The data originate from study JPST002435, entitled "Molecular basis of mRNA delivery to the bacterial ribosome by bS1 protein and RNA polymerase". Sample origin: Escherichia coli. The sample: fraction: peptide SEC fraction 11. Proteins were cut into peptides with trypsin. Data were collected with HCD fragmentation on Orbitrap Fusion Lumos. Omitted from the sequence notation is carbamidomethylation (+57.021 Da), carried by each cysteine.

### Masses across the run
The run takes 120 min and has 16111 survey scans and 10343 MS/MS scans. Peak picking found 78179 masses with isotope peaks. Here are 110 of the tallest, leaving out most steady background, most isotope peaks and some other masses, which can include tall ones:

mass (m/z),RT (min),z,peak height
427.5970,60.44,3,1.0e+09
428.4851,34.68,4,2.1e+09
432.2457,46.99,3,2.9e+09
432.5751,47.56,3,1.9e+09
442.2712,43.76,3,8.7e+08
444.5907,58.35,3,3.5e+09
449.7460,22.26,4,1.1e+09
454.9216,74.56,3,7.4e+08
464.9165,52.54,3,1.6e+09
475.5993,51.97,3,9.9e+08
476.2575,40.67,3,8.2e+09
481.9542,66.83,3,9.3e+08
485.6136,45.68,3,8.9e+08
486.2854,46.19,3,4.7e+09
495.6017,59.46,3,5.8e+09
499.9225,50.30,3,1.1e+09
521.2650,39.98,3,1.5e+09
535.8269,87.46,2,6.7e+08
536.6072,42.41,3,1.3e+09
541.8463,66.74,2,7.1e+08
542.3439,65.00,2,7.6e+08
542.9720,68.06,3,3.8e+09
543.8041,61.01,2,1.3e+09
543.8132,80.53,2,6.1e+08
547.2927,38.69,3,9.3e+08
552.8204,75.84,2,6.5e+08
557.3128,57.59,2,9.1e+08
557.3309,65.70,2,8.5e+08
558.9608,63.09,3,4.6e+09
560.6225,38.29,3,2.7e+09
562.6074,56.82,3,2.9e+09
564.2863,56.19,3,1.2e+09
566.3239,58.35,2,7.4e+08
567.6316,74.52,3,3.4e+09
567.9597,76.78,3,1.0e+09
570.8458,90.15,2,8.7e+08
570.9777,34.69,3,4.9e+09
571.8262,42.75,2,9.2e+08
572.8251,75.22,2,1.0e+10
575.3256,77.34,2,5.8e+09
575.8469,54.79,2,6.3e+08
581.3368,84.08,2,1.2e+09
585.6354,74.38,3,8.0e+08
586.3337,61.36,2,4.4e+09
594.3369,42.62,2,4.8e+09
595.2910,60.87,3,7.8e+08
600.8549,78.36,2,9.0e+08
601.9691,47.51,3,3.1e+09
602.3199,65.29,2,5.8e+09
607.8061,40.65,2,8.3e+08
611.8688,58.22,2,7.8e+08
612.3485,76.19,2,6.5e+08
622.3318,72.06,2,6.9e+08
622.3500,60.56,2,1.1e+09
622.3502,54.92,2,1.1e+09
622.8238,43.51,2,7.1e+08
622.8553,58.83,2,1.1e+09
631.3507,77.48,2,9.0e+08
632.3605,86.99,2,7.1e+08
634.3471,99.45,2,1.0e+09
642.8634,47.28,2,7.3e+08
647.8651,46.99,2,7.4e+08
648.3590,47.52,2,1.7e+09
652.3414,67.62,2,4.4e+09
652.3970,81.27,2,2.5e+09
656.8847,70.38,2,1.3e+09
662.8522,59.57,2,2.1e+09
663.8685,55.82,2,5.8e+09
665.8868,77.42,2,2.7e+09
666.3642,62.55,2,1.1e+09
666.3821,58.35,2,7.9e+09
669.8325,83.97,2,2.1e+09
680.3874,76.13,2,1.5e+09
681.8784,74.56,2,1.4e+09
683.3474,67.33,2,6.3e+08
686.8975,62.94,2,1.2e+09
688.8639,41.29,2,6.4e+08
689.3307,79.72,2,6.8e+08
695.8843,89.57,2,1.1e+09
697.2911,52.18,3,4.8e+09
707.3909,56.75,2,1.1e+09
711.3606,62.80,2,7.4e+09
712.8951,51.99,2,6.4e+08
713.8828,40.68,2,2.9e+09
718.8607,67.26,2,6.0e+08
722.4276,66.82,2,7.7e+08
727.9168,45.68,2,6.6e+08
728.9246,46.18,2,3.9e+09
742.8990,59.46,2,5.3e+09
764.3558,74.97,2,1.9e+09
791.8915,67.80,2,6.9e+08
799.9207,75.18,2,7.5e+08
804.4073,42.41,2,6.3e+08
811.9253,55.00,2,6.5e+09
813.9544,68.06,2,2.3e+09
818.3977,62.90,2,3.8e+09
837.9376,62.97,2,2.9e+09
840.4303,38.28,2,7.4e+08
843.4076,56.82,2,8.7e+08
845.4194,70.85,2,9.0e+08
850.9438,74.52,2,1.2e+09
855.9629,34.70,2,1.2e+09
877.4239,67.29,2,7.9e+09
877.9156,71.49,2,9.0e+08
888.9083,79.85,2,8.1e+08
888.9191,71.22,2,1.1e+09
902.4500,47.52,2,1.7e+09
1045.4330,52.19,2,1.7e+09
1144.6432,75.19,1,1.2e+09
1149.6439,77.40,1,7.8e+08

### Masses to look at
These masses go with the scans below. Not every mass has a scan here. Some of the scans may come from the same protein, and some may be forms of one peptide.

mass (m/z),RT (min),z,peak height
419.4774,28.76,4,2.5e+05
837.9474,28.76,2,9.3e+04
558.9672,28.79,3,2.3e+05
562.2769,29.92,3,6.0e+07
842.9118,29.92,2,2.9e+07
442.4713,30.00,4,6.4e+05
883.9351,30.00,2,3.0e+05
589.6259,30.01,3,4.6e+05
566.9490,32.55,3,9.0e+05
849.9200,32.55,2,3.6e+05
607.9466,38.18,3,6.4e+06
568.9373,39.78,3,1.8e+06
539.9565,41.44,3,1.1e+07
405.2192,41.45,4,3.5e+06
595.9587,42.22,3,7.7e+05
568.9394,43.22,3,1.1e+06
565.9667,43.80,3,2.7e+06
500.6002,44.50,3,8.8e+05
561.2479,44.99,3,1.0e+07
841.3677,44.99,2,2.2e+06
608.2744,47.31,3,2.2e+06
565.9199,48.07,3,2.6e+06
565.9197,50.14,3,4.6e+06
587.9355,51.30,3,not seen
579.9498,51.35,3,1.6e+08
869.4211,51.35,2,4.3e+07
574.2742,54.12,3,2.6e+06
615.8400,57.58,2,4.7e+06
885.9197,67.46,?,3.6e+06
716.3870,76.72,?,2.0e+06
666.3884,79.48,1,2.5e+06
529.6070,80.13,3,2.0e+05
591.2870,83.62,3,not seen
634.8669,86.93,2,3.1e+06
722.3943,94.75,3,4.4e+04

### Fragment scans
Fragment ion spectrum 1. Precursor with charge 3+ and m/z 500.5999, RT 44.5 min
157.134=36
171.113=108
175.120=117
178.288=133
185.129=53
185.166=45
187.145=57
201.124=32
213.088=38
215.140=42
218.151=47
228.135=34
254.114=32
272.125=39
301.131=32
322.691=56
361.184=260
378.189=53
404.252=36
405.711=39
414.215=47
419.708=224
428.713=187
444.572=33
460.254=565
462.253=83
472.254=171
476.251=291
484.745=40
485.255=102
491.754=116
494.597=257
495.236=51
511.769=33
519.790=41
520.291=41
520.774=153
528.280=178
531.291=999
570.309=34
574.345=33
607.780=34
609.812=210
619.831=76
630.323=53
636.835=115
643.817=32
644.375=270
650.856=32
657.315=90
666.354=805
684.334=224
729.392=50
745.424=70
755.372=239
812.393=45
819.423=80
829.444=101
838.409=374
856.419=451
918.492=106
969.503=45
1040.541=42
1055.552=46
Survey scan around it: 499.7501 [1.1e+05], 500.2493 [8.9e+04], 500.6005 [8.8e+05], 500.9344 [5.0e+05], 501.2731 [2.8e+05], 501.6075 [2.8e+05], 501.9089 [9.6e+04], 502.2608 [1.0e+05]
Candidate: RDVTPDATLAVADR (prob. 0.99)
Protein: Molybdopterin adenylyltransferase (mog, P0AF04)
Peak annotations: 531.291 y5, 460.254 y4, 856.419 b8, 838.409 b8-H2O, 476.251 b9-H2O++, 644.375 y6, 361.184 y3, 494.597 p-H2O+++, 755.372 b7, 419.708 b8-H2O++, 684.334 b6, 428.713 b8++, 472.254 b4, 520.774 b10++, 175.120 y1, 171.113 int(AV), 485.255 b9++, 745.424 y7, 187.145 int(TL-CO), 322.691 y6++, 185.129 int(LA), 378.189 b7++, 969.503 b9, 215.140 int(TL), 1040.541 b10, 213.088 int(PD), 157.134 int(LA-CO), 570.309 b11++, 511.769 b10-H2O++, 201.124 int(VT)

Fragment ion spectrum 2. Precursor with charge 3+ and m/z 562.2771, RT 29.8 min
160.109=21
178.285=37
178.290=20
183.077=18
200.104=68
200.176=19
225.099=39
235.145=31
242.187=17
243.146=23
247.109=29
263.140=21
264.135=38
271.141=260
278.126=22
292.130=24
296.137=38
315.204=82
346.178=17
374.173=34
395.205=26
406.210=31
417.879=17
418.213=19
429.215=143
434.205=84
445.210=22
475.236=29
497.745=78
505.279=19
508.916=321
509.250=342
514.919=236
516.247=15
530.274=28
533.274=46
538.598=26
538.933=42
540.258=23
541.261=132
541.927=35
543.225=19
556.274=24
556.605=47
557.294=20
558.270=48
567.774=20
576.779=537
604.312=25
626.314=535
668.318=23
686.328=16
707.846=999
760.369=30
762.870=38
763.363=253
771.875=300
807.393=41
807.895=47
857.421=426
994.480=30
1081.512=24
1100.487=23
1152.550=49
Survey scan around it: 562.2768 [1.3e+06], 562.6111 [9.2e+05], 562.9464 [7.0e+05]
Candidate: AAQYVASHPGEVCPAK (prob. 0.99)
Protein: Alkyl hydroperoxide reductase C (ahpC, P0AE10)
Peak annotations: 707.846 y13++, 576.779 y11++, 626.314 y12++, 857.421 y8, 771.875 y14++, 271.141 b3, 763.363 y14-NH3++, 514.919 y14+++, 429.215 y8++, 541.261 y10++, 434.205 b4, 315.204 y3, 497.745 y9++, 200.104 int(AQ), 1152.550 y11, 807.895 y15++ 13C, 556.605 p-NH3+++, 533.274 b5, 538.933 y15+++ 13C, 807.393 y15++, 225.099 int(SH), 296.137 int(ASH), 264.135 int(QY-CO), 762.870 y14-H2O++, 406.210 a4, 235.145 int(YV-CO), 994.480 y9, 760.369 y7, 475.236 y4, 538.598 y15+++, 395.205 int(VASH), 604.312 b6, 1081.512 y10, 556.274 p-H2O+++, 292.130 int(QY), 243.146 a3, 278.126 int(ASH-H2O), 263.140 int(YV), 567.774 y11-H2O++, 543.225 int(PGEVC), 505.279 a5, 516.247 b5-NH3

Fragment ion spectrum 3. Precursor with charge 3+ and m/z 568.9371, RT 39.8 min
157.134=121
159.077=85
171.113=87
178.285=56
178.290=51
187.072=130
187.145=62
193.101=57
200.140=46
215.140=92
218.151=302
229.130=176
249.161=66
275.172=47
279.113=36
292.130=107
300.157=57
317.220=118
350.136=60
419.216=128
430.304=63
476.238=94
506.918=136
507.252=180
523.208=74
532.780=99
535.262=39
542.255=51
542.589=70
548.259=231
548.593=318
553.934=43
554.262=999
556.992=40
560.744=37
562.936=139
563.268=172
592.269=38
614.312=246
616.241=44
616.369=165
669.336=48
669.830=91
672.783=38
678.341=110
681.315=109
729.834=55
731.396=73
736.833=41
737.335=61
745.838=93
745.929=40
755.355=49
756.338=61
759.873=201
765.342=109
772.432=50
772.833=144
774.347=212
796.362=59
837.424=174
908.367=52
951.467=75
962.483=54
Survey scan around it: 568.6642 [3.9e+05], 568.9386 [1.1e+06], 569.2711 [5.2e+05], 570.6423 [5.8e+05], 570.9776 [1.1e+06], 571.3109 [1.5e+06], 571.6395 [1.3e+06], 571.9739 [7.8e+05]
Candidate: unassigned

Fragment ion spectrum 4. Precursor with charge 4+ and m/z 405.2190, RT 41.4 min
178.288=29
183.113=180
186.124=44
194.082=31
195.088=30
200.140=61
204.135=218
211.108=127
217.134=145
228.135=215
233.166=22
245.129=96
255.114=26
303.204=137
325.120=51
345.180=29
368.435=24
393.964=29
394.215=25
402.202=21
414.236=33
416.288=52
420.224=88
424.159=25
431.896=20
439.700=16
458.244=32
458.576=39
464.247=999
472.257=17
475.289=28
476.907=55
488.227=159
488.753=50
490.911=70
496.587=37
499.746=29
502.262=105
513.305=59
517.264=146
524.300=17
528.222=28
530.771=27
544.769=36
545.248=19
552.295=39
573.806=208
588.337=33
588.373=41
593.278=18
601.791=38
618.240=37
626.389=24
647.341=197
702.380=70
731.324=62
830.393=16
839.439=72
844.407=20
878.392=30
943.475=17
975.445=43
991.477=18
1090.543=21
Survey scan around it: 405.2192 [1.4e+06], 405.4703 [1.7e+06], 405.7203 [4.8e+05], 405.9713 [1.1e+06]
Candidate: LNPFIGHHNGDIVGK (prob. 0.99)
Protein: Aspartate ammonia-lyase (aspA, Q8XDS0)
Peak annotations: 464.247 y13+++, 204.135 y2, 228.135 b2, 573.806 y11++, 647.341 y12++, 517.264 y10++, 217.134 int(PF-CO), 303.204 y3, 211.108 b2-NH3, 502.262 y14+++, 245.129 int(PF), 420.224 y8++, 839.439 y8, 702.380 y7, 200.140 a2, 513.305 y5-H2O, 416.288 y4, 488.753 y9++, 186.124 y2-H2O, 552.295 int(PFIGH), 601.791 b11++, 588.337 y6, 195.088 int(GH), 345.180 y10+++, 424.159 int(HNGD), 431.896 y12+++, 593.278 b11-NH3++, 472.257 b4

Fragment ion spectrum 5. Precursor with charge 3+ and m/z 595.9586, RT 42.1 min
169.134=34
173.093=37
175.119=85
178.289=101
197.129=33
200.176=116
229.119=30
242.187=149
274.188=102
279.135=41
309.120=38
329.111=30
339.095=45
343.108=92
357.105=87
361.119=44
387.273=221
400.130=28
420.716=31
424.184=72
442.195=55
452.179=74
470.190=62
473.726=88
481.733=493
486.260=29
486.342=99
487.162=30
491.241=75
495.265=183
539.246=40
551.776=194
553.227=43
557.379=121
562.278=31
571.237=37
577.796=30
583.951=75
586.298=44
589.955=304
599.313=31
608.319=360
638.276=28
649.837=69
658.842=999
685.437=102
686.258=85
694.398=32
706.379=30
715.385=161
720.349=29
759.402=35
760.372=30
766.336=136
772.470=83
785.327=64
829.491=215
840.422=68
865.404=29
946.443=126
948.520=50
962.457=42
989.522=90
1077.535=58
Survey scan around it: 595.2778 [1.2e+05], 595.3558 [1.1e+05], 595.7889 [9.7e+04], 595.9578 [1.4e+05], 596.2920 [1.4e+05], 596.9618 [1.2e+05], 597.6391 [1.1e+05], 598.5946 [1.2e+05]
Candidate: N[Ammonia-loss]GDSLTLRPEGTAGCVR (prob. 0.70)
Protein: Histidine--tRNA ligase (hisS, P60908), if the peptide is right
Peak annotations: 658.842 y12++, 608.319 y11++, 589.955 p-H2O+++, 551.776 y10++, 715.385 y13++, 946.443 y9, 274.188 y2, 473.726 y9++, 357.105 b4, 175.119 y1, 491.241 y4, 452.179 b5-H2O, 649.837 y12-H2O++, 840.422 b8, 470.190 b5, 442.195 a5, 339.095 b4-H2O, 553.227 b6-H2O, 571.237 b6, 173.093 int(TA), 420.716 b8++, 562.278 y5, 599.313 y11-H2O++, 329.111 a4, 706.379 y13-H2O++, 720.349 y7

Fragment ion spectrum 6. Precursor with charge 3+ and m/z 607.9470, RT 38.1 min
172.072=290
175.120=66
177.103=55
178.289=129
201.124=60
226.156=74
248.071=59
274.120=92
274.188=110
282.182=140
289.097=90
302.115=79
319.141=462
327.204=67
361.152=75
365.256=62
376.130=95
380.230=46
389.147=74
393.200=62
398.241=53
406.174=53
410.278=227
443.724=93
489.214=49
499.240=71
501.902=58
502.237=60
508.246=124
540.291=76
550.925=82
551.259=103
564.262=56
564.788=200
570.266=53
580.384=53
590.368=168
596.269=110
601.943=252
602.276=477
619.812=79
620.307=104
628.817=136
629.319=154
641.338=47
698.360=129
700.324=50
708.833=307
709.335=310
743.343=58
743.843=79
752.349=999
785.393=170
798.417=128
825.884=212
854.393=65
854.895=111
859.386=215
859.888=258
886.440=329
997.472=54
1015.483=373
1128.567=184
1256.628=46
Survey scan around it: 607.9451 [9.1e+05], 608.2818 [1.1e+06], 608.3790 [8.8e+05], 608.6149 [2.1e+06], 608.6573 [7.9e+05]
Candidate: NGFSCQIETSGTHEVR (prob. 0.99)
Protein: 7-carboxy-7-deazaguanine synthase (queE, P64555)
Peak annotations: 752.349 y13++, 602.276 p-NH3+++, 319.141 b3, 1015.483 y9, 886.440 y8, 709.335 y12++ 13C, 708.833 y12++, 172.072 b2, 601.943 p-H2O+++, 825.884 y14++, 564.788 y10++, 1128.567 y10, 785.393 y7, 629.319 y11++ 13C, 628.817 y11++, 698.360 y6, 508.246 y9++, 854.895 y15++ 13C, 274.188 y2, 620.307 y11-NH3++, 551.259 y14+++ 13C, 376.130 int(SCQ), 443.724 y8++, 289.097 int(CQ), 550.925 y14+++, 302.115 b3-NH3, 743.843 y13-NH3++, 619.812 y11-H2O++, 540.291 y4, 389.147 b4-NH3, 499.240 y9-H2O++, 175.120 y1, 854.393 y15++, 393.200 y7++, 502.237 y13+++ 13C, 248.071 int(SC), 501.902 y13+++, 743.343 y13-H2O++, 997.472 y9-H2O, 406.174 b4, 700.324 y12-NH3++, 489.214 int(SCQI), 641.338 y5, 1256.628 y11

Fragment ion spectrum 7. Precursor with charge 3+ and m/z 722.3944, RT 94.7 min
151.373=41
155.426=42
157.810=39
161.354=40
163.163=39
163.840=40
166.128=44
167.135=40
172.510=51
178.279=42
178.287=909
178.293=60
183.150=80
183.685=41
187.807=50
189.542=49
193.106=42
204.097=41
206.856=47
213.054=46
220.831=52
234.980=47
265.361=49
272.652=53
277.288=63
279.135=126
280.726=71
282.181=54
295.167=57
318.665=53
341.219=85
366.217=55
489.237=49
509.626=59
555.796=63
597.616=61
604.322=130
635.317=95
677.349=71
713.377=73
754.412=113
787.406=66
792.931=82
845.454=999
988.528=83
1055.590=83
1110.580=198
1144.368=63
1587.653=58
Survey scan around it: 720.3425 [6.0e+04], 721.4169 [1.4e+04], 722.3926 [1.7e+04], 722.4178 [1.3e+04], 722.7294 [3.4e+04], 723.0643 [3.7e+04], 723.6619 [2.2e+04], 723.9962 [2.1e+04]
Candidate: EAQQLLALENPLPLPAYER (prob. 0.60)
Protein: Glycine--tRNA ligase alpha subunit (glyQ, P00960), if the peptide is right
Peak annotations: 845.454 y7, 1110.580 b10, 754.412 b7, 635.317 y5, 1055.590 y9, 282.181 int(LPA)

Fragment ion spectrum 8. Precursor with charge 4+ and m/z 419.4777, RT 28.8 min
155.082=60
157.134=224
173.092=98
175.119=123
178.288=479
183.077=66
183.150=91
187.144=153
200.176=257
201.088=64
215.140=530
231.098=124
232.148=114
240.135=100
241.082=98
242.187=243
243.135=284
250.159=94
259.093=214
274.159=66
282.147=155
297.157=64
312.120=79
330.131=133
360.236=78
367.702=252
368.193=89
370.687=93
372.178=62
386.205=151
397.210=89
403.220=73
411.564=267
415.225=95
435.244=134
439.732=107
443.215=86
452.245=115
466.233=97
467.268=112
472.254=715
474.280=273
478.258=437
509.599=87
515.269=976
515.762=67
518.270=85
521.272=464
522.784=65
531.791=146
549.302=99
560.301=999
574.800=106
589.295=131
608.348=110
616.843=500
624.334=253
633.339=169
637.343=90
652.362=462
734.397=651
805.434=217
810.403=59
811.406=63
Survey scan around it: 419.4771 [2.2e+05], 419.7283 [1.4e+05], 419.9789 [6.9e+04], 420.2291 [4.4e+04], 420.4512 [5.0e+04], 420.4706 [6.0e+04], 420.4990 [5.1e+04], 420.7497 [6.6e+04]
Candidate: IEEALGEKAPYNGRK (prob. 0.99)
Protein: Enolase (eno, P0A6Q1)
Peak annotations: 560.301 y10++, 734.397 y6, 215.140 a2, 616.843 y11++, 521.272 y14+++, 652.362 y12++, 478.258 y13+++, 243.135 b2, 474.280 y4, 411.564 y11+++, 367.702 y6++, 805.434 y7, 259.093 int(EE), 386.205 int(GEKA), 531.791 y9++, 435.244 y12+++, 330.131 int(EEA), 231.098 int(EE-CO), 467.268 y8++, 173.092 int(EA-CO), 241.082 int(EE-H2O), 415.225 p-NH3++++, 637.343 y5, 443.215 b4, 312.120 int(EEA-H2O), 360.236 y3, 403.220 y7++, 183.077 int(EA-H2O), 522.784 y9-H2O++, 201.088 int(EA), 372.178 b3

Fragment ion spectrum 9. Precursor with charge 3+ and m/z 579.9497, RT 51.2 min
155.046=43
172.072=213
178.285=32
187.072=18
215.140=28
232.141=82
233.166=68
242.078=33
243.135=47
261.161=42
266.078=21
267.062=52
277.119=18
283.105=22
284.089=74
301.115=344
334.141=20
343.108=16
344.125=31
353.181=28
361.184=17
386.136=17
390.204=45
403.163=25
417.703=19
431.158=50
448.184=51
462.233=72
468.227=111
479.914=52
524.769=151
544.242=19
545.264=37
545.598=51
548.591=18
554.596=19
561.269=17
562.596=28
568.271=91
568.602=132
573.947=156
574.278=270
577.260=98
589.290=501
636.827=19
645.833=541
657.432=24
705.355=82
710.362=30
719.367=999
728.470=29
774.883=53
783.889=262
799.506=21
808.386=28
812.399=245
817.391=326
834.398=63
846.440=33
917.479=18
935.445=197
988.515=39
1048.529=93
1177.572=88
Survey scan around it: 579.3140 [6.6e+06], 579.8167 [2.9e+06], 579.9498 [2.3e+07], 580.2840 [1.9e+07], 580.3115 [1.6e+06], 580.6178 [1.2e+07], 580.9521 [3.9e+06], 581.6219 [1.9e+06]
Candidate: NGEFIEITEKDTEGR (prob. 0.99)
Protein: Alkyl hydroperoxide reductase C (ahpC, P0AE10)
Peak annotations: 719.367 y12++, 645.833 y11++, 589.290 y10++, 301.115 b3, 574.278 p-NH3+++, 783.889 y13++, 812.399 y14++, 172.072 b2, 935.445 y8, 573.947 p-H2O+++, 524.769 y9++, 468.227 y8++, 577.260 y5, 1048.529 y9, 1177.572 y10, 232.141 y2, 705.355 y6, 284.089 b3-NH3, 462.233 y4, 233.166 int(FI-CO), 834.398 y7, 774.883 y13-H2O++, 479.914 y12+++, 448.184 b4, 431.158 b4-NH3, 243.135 int(IE), 390.204 int(EFI), 155.046 b2-NH3, 261.161 int(FI), 710.362 y12-H2O++, 353.181 y6++, 215.140 int(IT), 283.105 b3-H2O, 334.141 int(GEF), 636.827 y11-H2O++, 544.242 b5-NH3, 417.703 y7++, 187.072 int(GE), 277.119 int(EF), 361.184 y3, 561.269 b5

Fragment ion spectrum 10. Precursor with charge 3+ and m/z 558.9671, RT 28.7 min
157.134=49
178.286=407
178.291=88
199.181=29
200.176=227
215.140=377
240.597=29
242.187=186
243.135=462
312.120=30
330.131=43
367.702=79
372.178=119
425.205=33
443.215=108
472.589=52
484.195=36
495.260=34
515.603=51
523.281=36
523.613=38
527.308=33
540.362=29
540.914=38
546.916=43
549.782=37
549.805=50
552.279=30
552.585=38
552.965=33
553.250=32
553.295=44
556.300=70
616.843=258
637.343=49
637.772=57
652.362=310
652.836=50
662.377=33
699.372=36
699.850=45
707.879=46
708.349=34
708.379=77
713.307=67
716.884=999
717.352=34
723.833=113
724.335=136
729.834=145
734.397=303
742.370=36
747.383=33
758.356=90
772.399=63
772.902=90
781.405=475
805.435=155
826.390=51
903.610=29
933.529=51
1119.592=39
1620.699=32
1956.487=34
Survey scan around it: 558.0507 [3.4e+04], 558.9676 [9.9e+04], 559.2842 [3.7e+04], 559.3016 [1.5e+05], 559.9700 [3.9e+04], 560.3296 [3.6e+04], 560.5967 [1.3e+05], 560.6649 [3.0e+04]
Same neutral mass as scan 8, in a different charge state and at about the same time. The peaks in common include that scan's b3, b4, y5, y6, y6++, y7, y11++ and y12++.
Candidate: IEEALGEKAPYNGRK (prob. 0.99)
Protein: Enolase (eno, P0A6Q1)
Peak annotations: 716.884 y13++, 781.405 y14++, 243.135 b2, 215.140 a2, 652.362 y12++, 734.397 y6, 616.843 y11++, 805.435 y7, 372.178 b3, 443.215 b4, 772.902 y14-H2O++ 13C, 367.702 y6++, 708.379 y13-H2O++ 13C, 556.300 b5, 772.399 y14-H2O++, 933.529 y8, 637.343 y5, 707.879 y13-H2O++, 553.295 p-NH3+++, 330.131 int(EEA), 1119.592 y10, 742.370 b7, 523.281 y9-NH3++, 552.965 p-H2O+++, 425.205 b4-H2O, 312.120 int(EEA-H2O)

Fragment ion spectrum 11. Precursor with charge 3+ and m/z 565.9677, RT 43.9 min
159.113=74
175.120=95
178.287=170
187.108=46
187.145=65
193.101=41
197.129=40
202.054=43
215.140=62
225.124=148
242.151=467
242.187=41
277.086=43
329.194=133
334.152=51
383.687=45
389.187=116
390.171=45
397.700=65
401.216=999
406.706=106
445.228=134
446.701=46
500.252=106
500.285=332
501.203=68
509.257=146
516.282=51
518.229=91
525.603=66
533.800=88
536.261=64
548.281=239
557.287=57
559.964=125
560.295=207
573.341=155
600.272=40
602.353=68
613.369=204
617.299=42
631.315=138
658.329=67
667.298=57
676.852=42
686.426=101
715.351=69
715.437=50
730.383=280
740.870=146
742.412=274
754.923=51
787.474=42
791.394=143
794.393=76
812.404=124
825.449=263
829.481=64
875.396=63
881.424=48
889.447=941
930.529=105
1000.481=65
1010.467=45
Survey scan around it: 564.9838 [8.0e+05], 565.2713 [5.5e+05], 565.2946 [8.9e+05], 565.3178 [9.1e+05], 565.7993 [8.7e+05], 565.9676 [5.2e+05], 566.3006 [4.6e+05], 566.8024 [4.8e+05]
Candidate: KPSFLITN[Ammonia-loss]PGSNQGPR (prob. 0.90)
Protein: Alkyl hydroperoxide reductase subunit F (ahpF, P35340)
Peak annotations: 560.295 p-NH3+++, 573.341 b5, 329.194 y3, 559.964 p-H2O+++, 812.404 y8, 406.706 y8++, 686.426 b6, 175.120 y1, 794.393 y8-H2O, 715.351 y7, 658.329 y6, 397.700 y8-H2O++, 446.701 y9-NH3++, 1010.467 y10, 787.474 b7

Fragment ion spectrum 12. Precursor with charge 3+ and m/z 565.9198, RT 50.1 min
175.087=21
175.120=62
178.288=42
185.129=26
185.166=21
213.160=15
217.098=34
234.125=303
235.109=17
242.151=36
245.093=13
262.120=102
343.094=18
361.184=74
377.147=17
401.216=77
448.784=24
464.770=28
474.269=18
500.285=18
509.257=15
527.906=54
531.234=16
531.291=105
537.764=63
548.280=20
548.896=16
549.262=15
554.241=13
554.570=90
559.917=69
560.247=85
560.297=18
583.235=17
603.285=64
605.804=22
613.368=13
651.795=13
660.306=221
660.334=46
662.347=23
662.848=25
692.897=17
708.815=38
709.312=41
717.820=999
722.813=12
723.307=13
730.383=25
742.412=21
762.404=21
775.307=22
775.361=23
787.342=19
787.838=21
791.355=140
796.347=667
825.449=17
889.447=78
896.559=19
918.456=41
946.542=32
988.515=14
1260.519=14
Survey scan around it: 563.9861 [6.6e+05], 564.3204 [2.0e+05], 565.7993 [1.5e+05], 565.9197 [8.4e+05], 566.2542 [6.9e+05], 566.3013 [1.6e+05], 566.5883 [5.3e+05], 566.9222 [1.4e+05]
Candidate: NFDNMRE[Methyl]DEGLADR (prob. 0.55); NFDNMR[Methyl]EDEGLADR (prob. 0.30)
Same sequence; the site is what is uncertain.
Protein: Alkyl hydroperoxide reductase C (ahpC, P0AE10)
Peak annotations (best match): 717.820 y12++, 234.125 a2, 660.306 y11++, 791.355 y13++, 531.291 y5, 262.120 b2, 560.247 p-NH3+++, 361.184 y3, 559.917 p-H2O+++, 603.285 y10++, 537.764 y9++, 175.120 y1, 527.906 y13+++, 660.334 y6, 709.312 y12-NH3++, 708.815 y12-H2O++, 242.151 int(GLA), 185.129 int(LA), 775.361 y7, 474.269 y4, 377.147 b3, 583.235 b9++, 651.795 y11-NH3++, 245.093 b2-NH3

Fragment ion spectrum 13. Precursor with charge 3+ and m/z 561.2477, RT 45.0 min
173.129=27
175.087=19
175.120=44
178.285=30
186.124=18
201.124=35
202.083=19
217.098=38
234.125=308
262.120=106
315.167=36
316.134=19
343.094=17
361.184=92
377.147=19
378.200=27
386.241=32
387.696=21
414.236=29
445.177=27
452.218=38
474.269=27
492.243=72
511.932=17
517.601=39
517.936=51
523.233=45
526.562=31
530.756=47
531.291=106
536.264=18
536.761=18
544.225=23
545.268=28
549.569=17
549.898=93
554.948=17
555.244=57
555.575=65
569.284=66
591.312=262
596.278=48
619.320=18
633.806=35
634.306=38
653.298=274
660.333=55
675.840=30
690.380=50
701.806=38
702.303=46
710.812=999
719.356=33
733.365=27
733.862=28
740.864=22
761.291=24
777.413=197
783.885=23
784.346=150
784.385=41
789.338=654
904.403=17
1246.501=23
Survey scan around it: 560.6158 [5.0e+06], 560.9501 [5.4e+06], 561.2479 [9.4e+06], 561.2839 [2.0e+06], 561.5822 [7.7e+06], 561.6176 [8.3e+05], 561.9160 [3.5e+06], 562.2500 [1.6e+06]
Candidate: NFDNMREDEGLADR (prob. 0.99)
Protein: Alkyl hydroperoxide reductase C (ahpC, P0AE10)
Peak annotations: 710.812 y12++, 234.125 a2, 653.298 y11++, 784.346 y13++, 531.291 y5, 262.120 b2, 361.184 y3, 555.575 p-NH3+++, 555.244 p-H2O+++, 660.333 y6, 596.278 y10++, 530.756 y9++, 702.303 y12-NH3++, 523.233 y13+++, 175.120 y1, 701.806 y12-H2O++, 474.269 y4, 377.147 b3, 904.403 y8

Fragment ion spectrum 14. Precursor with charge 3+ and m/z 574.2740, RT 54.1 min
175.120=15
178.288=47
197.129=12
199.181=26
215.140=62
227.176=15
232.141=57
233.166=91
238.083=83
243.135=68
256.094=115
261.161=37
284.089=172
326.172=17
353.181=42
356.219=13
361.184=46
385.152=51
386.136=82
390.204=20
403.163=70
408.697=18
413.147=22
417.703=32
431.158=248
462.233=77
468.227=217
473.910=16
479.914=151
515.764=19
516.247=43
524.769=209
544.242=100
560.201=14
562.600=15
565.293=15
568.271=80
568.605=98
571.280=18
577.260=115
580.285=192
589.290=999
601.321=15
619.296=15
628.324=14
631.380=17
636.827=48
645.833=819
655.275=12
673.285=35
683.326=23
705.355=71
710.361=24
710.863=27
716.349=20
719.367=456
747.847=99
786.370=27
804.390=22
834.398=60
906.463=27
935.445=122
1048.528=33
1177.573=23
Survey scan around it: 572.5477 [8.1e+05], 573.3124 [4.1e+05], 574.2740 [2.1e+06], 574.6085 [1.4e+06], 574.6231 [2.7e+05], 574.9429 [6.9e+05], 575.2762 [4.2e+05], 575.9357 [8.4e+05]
Relative to scan 9, the neutral mass is about 17.03 Da lighter. The peaks in common include scan 9's y8++, y9, y9++, y10, y10++, y11++, y12++ and y12+++. Shifted by that mass: scan 9's b3 to 284.089, b4 to 431.158, b5 to 544.242.
Candidate: N[Ammonia-loss]GEFIEITEKDTEGR (prob. 0.70)
Protein: Alkyl hydroperoxide reductase C (ahpC, P0AE10), if the peptide is right
Peak annotations: 589.290 y10++, 645.833 y11++, 719.367 y12++, 431.158 b4, 468.227 y8++, 524.769 y9++, 580.285 y10-H2O++, 284.089 b3, 479.914 y12+++, 935.445 y8, 256.094 a3, 577.260 y5, 544.242 b5, 568.605 p-H2O+++ 13C, 233.166 int(FI-CO), 568.271 p-H2O+++, 462.233 y4, 705.355 y6, 403.163 a4, 243.135 int(IE), 215.140 int(IT), 834.398 y7, 232.141 y2, 636.827 y11-H2O++, 361.184 y3, 516.247 a5, 353.181 y6++, 261.161 int(FI), 673.285 b6, 1048.528 y9, 417.703 y7++, 710.863 y12-H2O++ 13C, 786.370 b7, 710.361 y12-H2O++, 1177.573 y10, 413.147 b4-H2O, 390.204 int(EFI), 515.764 y9-H2O++, 408.697 y7-H2O++, 175.120 y1, 356.219 int(IEI), 655.275 b6-H2O, 197.129 int(IT-H2O)

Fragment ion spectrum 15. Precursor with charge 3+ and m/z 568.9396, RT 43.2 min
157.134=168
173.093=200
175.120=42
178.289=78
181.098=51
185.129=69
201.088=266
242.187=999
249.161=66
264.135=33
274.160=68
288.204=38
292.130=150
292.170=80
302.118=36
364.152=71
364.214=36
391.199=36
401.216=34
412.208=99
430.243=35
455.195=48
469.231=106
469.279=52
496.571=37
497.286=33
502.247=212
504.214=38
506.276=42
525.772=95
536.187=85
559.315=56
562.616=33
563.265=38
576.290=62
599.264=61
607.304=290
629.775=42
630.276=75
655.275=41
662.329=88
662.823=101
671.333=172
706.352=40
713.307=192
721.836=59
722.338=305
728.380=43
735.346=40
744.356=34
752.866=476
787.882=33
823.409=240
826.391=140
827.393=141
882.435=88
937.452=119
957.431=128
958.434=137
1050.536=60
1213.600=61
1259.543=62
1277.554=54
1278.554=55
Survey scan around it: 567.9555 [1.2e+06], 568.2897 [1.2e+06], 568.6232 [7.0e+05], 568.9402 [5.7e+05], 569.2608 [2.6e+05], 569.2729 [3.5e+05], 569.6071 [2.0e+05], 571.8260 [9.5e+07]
Candidate: GE[Methyl]YQYLNPNDHVNK (prob. 0.90)
Protein: Aspartate ammonia-lyase (aspA, Q8XDS0)
Peak annotations: 752.866 y12++, 607.304 y10++, 201.088 b2, 823.409 y7, 502.247 y12+++, 173.093 a2, 671.333 y11++, 937.452 y8, 469.231 y8++, 662.823 y11-NH3++, 412.208 y7++, 525.772 y9++, 662.329 y11-H2O++, 364.152 b3, 1213.600 y10, 1050.536 y9, 455.195 int(YQY), 655.275 b5, 563.265 p-NH3+++, 391.199 int(YLN), 744.356 y12-NH3++, 497.286 y4

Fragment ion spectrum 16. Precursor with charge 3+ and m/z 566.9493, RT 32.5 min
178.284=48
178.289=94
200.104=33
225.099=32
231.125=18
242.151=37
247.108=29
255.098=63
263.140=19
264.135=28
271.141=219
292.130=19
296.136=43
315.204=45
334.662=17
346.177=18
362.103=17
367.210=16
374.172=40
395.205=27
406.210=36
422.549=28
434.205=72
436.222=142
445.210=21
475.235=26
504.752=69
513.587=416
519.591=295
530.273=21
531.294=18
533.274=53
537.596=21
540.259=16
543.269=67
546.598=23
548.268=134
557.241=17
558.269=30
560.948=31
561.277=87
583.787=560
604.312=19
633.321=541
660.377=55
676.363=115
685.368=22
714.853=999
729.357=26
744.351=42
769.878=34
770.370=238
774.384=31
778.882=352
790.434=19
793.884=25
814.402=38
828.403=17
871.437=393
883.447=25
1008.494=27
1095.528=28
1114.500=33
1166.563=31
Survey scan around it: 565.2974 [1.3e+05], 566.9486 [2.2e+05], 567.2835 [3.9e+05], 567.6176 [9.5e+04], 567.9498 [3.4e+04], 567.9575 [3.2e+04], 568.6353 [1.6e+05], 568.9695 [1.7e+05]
Compared with scan 2, the neutral mass is about 14.02 Da heavier. Shared peaks include scan 2's b3, b4, b5, b6, y3 and y4. Shifted by that mass, divided by the ion's charge: that scan's y7 to 774.384, y8 to 871.437, y8++ to 436.222, y9 to 1008.494, y9++ to 504.752.
Candidate: AAQYVASHPGE[Methyl]VCPAK (prob. 0.85)
Protein: Alkyl hydroperoxide reductase C (ahpC, P0AE10)
Peak annotations: 714.853 y13++, 583.787 y11++, 633.321 y12++, 871.437 y8, 778.882 y14++, 519.591 y14+++, 770.370 y14-NH3++, 271.141 b3, 436.222 y8++, 548.268 y10++, 561.277 p-NH3+++, 434.205 b4, 504.752 y9++, 543.269 y15+++, 533.274 b5, 315.204 y3, 296.136 int(ASH), 814.402 y15++, 406.210 a4, 769.878 y14-H2O++, 200.104 int(AQ), 225.099 int(SH), 560.948 p-H2O+++, 774.384 y7, 1166.563 y11, 1095.528 y10, 264.135 int(QY-CO), 395.205 int(VASH), 1008.494 y9, 475.235 y4, 604.312 b6, 292.130 int(QY), 263.140 int(YV), 557.241 int(PGE[Methyl]VC), 828.403 b8

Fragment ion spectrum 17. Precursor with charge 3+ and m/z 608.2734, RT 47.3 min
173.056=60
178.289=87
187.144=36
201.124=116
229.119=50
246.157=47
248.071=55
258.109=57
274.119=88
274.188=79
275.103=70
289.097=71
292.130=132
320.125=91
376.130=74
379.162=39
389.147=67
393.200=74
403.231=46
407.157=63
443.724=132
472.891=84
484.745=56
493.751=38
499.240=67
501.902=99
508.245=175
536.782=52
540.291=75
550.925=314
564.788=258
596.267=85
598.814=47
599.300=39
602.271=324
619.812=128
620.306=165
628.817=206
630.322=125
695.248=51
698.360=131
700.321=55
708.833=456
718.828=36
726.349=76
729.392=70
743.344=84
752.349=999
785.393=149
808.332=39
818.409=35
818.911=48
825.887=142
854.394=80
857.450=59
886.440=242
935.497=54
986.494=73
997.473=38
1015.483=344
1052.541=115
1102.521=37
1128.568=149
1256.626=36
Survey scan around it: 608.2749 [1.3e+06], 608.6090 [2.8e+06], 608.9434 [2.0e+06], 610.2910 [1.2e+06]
Compared with scan 6, the neutral mass is about 0.98 Da heavier. Shared peaks include that scan's y11, y11++, y12++, y13++, y13+++, y14++, y14+++ and y15++. Shifted by that mass: that scan's b2 to 173.056, b3 to 320.125, b4 to 407.157.
Candidate: N[Deamidated]GFSCQIETSGTHEVR (prob. 0.99)
Protein: 7-carboxy-7-deazaguanine synthase (queE, P64555)
Peak annotations: 752.349 y13++, 708.833 y12++, 1015.483 y9, 602.271 p-H2O+++, 550.925 y14+++, 564.788 y10++, 886.440 y8, 628.817 y11++, 508.245 y9++, 620.306 y11-NH3++, 785.393 y7, 1128.568 y10, 825.887 y14++, 292.130 a3, 443.724 y8++, 698.360 y6, 619.812 y11-H2O++, 201.124 int(EV-CO), 501.902 y13+++, 320.125 b3, 743.344 y13-H2O++, 854.394 y15++, 274.188 y2, 540.291 y4, 393.200 y7++, 376.130 int(SCQ), 289.097 int(CQ), 499.240 y9-H2O++, 389.147 b4-H2O, 407.157 b4, 173.056 b2, 248.071 int(SC), 700.321 y12-NH3++, 695.248 b6, 229.119 int(EV), 403.231 y3, 808.332 b7, 379.162 a4, 997.473 y9-H2O, 1256.626 y11

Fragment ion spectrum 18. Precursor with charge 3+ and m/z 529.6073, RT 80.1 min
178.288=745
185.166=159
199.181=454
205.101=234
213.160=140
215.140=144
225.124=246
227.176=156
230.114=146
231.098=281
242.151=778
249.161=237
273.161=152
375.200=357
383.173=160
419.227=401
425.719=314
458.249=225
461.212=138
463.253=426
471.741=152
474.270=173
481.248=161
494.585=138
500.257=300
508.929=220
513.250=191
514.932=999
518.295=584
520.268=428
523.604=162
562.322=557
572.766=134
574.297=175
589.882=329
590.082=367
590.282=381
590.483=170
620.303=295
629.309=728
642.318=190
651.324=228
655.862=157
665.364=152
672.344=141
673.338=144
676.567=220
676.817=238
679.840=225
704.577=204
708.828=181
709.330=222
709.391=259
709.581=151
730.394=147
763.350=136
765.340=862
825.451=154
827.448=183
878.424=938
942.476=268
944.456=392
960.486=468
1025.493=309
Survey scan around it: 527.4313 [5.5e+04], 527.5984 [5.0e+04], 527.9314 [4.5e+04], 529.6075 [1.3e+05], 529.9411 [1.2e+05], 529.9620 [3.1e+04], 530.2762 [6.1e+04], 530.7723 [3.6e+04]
Candidate: IQLVGDDLFVTNTK, carrying an aluminium ion in place of three protons (+23.958 Da) at an undetermined site (prob. 0.40)
Protein: Enolase (eno, P0A6Q1), if the peptide is right
Peak annotations: 878.424 b8, 765.340 b7, 242.151 b2, 562.322 y5, 463.253 y4, 1025.493 b9, 709.391 y6, 225.124 b2-NH3, 523.604 p-H2O+++, 673.338 y12++

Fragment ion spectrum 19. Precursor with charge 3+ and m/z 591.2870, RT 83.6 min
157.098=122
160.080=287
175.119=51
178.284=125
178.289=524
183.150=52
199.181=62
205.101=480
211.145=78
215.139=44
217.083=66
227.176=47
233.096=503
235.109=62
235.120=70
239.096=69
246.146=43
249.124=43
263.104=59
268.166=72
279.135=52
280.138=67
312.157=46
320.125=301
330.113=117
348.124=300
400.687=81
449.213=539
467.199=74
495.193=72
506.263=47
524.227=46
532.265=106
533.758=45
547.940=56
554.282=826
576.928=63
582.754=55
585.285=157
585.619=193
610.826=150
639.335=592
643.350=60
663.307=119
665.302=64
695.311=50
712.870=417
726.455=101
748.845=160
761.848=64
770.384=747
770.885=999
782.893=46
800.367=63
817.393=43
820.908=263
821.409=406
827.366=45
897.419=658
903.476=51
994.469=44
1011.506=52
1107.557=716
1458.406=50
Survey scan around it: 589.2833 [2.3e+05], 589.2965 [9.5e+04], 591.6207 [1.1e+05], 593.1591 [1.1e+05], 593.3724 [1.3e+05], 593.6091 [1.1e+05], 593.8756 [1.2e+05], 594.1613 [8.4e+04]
Candidate: MTDFGLPLPHMGWNR (prob. 0.99)
Protein: Imidazole glycerol phosphate synthase subunit HisH (hisH, P58237)
Peak annotations: 770.885 y13++ 13C, 554.282 y9++, 770.384 y13++, 1107.557 y9, 897.419 y7, 639.335 y11++, 449.213 y7++, 233.096 b2, 205.101 a2, 712.870 y12++, 821.409 y14++ 13C, 320.125 a3, 348.124 b3, 820.908 y14++, 585.619 p-H2O+++ 13C, 585.285 p-H2O+++, 610.826 y10++, 663.307 y5, 330.113 b3-H2O, 532.265 y4, 400.687 y6++, 211.145 int(LP), 467.199 a4, 268.166 int(GLP), 495.193 b4, 235.120 int(PH), 217.083 int(TD), 665.302 b6, 800.367 y6, 235.109 int(DF-CO), 263.104 int(DF), 183.150 int(LP-CO), 175.119 y1

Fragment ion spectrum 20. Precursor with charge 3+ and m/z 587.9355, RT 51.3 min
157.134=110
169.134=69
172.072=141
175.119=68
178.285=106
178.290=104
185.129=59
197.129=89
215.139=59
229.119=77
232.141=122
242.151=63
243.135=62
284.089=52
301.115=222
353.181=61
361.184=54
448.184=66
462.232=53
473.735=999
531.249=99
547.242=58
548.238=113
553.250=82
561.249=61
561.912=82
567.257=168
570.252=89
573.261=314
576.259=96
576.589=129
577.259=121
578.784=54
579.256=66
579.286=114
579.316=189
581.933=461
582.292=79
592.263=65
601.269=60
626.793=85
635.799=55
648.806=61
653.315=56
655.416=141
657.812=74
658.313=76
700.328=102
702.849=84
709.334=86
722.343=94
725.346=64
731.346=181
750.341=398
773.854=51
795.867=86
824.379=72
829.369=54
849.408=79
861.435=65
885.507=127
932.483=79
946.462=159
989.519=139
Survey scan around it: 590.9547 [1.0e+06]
Compared with scan 9, the neutral mass is about 23.96 Da heavier. Shared peaks include that scan's b2, b3, b4, y2, y3, y4, y5 and y6++. Shifted by that mass, divided by the ion's charge: scan 9's y10++ to 601.269, y11++ to 657.812, y12++ to 731.346, y13++ to 795.867, y14++ to 824.379.
Candidate: NGEFIEITEKDTEGR plus an aluminium ion in place of three protons (+23.958 Da), site not determined (prob. 0.90)
Protein: Alkyl hydroperoxide reductase C (ahpC, P0AE10)
Peak annotations: 581.933 p-H2O+++, 301.115 b3, 731.346 y12++, 172.072 b2, 232.141 y2, 577.259 y5, 722.343 y12-H2O++, 795.867 y13++, 658.313 y11++ 13C, 657.812 y11++, 824.379 y14++, 175.119 y1, 448.184 b4, 592.263 y10-H2O++, 353.181 y6++, 648.806 y11-H2O++, 601.269 y10++, 361.184 y3, 462.232 y4, 284.089 b3-NH3

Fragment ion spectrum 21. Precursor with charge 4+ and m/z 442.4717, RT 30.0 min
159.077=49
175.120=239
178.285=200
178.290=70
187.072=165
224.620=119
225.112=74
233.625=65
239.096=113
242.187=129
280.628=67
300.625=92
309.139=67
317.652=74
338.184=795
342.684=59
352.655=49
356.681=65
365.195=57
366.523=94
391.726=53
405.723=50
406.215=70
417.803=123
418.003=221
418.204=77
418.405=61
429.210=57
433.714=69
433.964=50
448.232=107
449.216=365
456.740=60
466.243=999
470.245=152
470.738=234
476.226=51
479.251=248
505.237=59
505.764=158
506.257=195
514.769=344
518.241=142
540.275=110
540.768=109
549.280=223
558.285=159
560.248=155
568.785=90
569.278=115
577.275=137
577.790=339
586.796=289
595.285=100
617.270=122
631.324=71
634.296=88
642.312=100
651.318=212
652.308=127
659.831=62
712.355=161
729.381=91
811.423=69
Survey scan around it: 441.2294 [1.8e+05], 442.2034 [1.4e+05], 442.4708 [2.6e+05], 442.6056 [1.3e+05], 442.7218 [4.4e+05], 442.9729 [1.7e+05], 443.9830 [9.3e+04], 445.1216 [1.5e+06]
Candidate: QNLHVHVEASGEQYR (prob. 0.99)
Protein: ATP-dependent 6-phosphofructokinase isozyme 2 (pfkB, P06999)
Peak annotations: 466.243 y3, 338.184 y2, 449.216 y3-NH3, 514.769 b9++, 577.790 b11-H2O++, 586.796 b11++, 479.251 b8++, 175.120 y1, 470.738 b8-NH3++, 549.280 b10-H2O++, 651.318 b12++, 506.257 b9-NH3++, 187.072 int(GE), 712.355 b6-NH3, 558.285 b10++, 505.764 b9-H2O++, 470.245 b8-H2O++, 577.275 y4-H2O, 652.308 y5, 448.232 y3-H2O, 595.285 y4, 642.312 b12-H2O++, 729.381 b6, 634.296 y5-H2O, 225.112 y3-NH3++, 317.652 y5-H2O++, 406.215 b7-NH3++, 811.423 b7-NH3, 356.681 b6-NH3++, 233.625 y3++, 365.195 b6++, 476.226 b4-NH3, 405.723 b7-H2O++, 159.077 int(AS)

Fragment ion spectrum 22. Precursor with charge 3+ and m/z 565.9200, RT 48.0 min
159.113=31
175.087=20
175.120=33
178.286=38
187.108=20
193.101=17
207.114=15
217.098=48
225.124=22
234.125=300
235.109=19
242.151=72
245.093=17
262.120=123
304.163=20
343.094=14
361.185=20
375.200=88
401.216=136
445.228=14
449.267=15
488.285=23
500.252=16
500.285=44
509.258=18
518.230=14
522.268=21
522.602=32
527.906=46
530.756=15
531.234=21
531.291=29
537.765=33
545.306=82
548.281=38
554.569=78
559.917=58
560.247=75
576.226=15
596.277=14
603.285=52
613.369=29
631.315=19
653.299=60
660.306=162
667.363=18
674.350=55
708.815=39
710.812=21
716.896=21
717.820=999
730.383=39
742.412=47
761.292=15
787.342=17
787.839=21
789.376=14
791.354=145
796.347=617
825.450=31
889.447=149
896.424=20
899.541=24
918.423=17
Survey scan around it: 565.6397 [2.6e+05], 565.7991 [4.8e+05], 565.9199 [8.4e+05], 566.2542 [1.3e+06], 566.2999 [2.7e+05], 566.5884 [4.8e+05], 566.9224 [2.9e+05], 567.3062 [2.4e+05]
Candidate: no reliable match

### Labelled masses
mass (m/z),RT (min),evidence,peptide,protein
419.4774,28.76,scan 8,IEEALGEKAPYNGRK,eno
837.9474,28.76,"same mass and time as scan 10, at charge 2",IEEALGEKAPYNGRK,eno
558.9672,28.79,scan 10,IEEALGEKAPYNGRK,eno
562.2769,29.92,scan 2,AAQYVASHPGEVCPAK,ahpC
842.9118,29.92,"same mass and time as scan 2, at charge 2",AAQYVASHPGEVCPAK,ahpC
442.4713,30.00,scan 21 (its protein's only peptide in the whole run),QNLHVHVEASGEQYR,pfkB (rests on one peptide)
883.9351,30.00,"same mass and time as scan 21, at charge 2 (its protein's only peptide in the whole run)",QNLHVHVEASGEQYR,pfkB (rests on one peptide)
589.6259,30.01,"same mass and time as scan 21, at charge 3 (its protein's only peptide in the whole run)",QNLHVHVEASGEQYR,pfkB (rests on one peptide)
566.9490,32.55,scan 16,AAQYVASHPGE[Methyl]VCPAK,ahpC
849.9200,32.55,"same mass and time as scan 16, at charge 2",AAQYVASHPGE[Methyl]VCPAK,ahpC
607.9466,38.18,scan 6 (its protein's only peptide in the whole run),NGFSCQIETSGTHEVR,queE (rests on one peptide)
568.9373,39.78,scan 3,unassigned,-
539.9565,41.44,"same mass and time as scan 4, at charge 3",LNPFIGHHNGDIVGK,aspA
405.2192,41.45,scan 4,LNPFIGHHNGDIVGK,aspA
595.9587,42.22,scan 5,N[Ammonia-loss]GDSLTLRPEGTAGCVR (uncertain),"hisS, if the peptide is right"
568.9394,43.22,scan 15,GE[Methyl]YQYLNPNDHVNK,aspA
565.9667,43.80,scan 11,KPSFLITN[Ammonia-loss]PGSNQGPR,ahpF
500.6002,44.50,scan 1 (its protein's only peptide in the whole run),RDVTPDATLAVADR,mog (rests on one peptide)
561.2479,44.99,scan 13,NFDNMREDEGLADR,ahpC
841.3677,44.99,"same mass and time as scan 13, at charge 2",NFDNMREDEGLADR,ahpC
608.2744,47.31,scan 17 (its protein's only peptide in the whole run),N[Deamidated]GFSCQIETSGTHEVR,queE (rests on one peptide)
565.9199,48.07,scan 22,unassigned,-
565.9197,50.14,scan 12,NFDNMRE[Methyl]DEGLADR (site uncertain),ahpC
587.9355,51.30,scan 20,NGEFIEITEKDTEGR with an aluminium ion in place of three protons (+23.958 Da); the site is not settled,ahpC
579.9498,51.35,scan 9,NGEFIEITEKDTEGR,ahpC
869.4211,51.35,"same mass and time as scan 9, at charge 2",NGEFIEITEKDTEGR,ahpC
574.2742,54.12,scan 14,N[Ammonia-loss]GEFIEITEKDTEGR (uncertain),"ahpC, if the peptide is right"
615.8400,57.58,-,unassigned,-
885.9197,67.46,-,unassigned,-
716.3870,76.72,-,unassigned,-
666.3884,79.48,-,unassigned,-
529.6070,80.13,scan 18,"IQLVGDDLFVTNTK, carrying an aluminium ion in place of three protons (+23.958 Da) at an undetermined site (only a guess)","eno, if the peptide is right"
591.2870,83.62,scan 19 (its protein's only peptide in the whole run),MTDFGLPLPHMGWNR,hisH (rests on one peptide)
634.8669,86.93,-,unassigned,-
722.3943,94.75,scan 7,EAQQLLALENPLPLPAYER (uncertain),"glyQ, if the peptide is right"

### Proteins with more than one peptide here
- Scans 2, 9, 12, 13, 16 and 20: 3 peptides of Alkyl hydroperoxide reductase C (ahpC, P0AE10). These scans cover residues 18-32, 107-120 and 154-169 of its 187 residues. Scan 14 may belong here too.
- Scans 4 and 15: 2 peptides of Aspartate ammonia-lyase (aspA, Q8XDS0). These scans cover residues 127-140 and 415-429 of its 478 residues.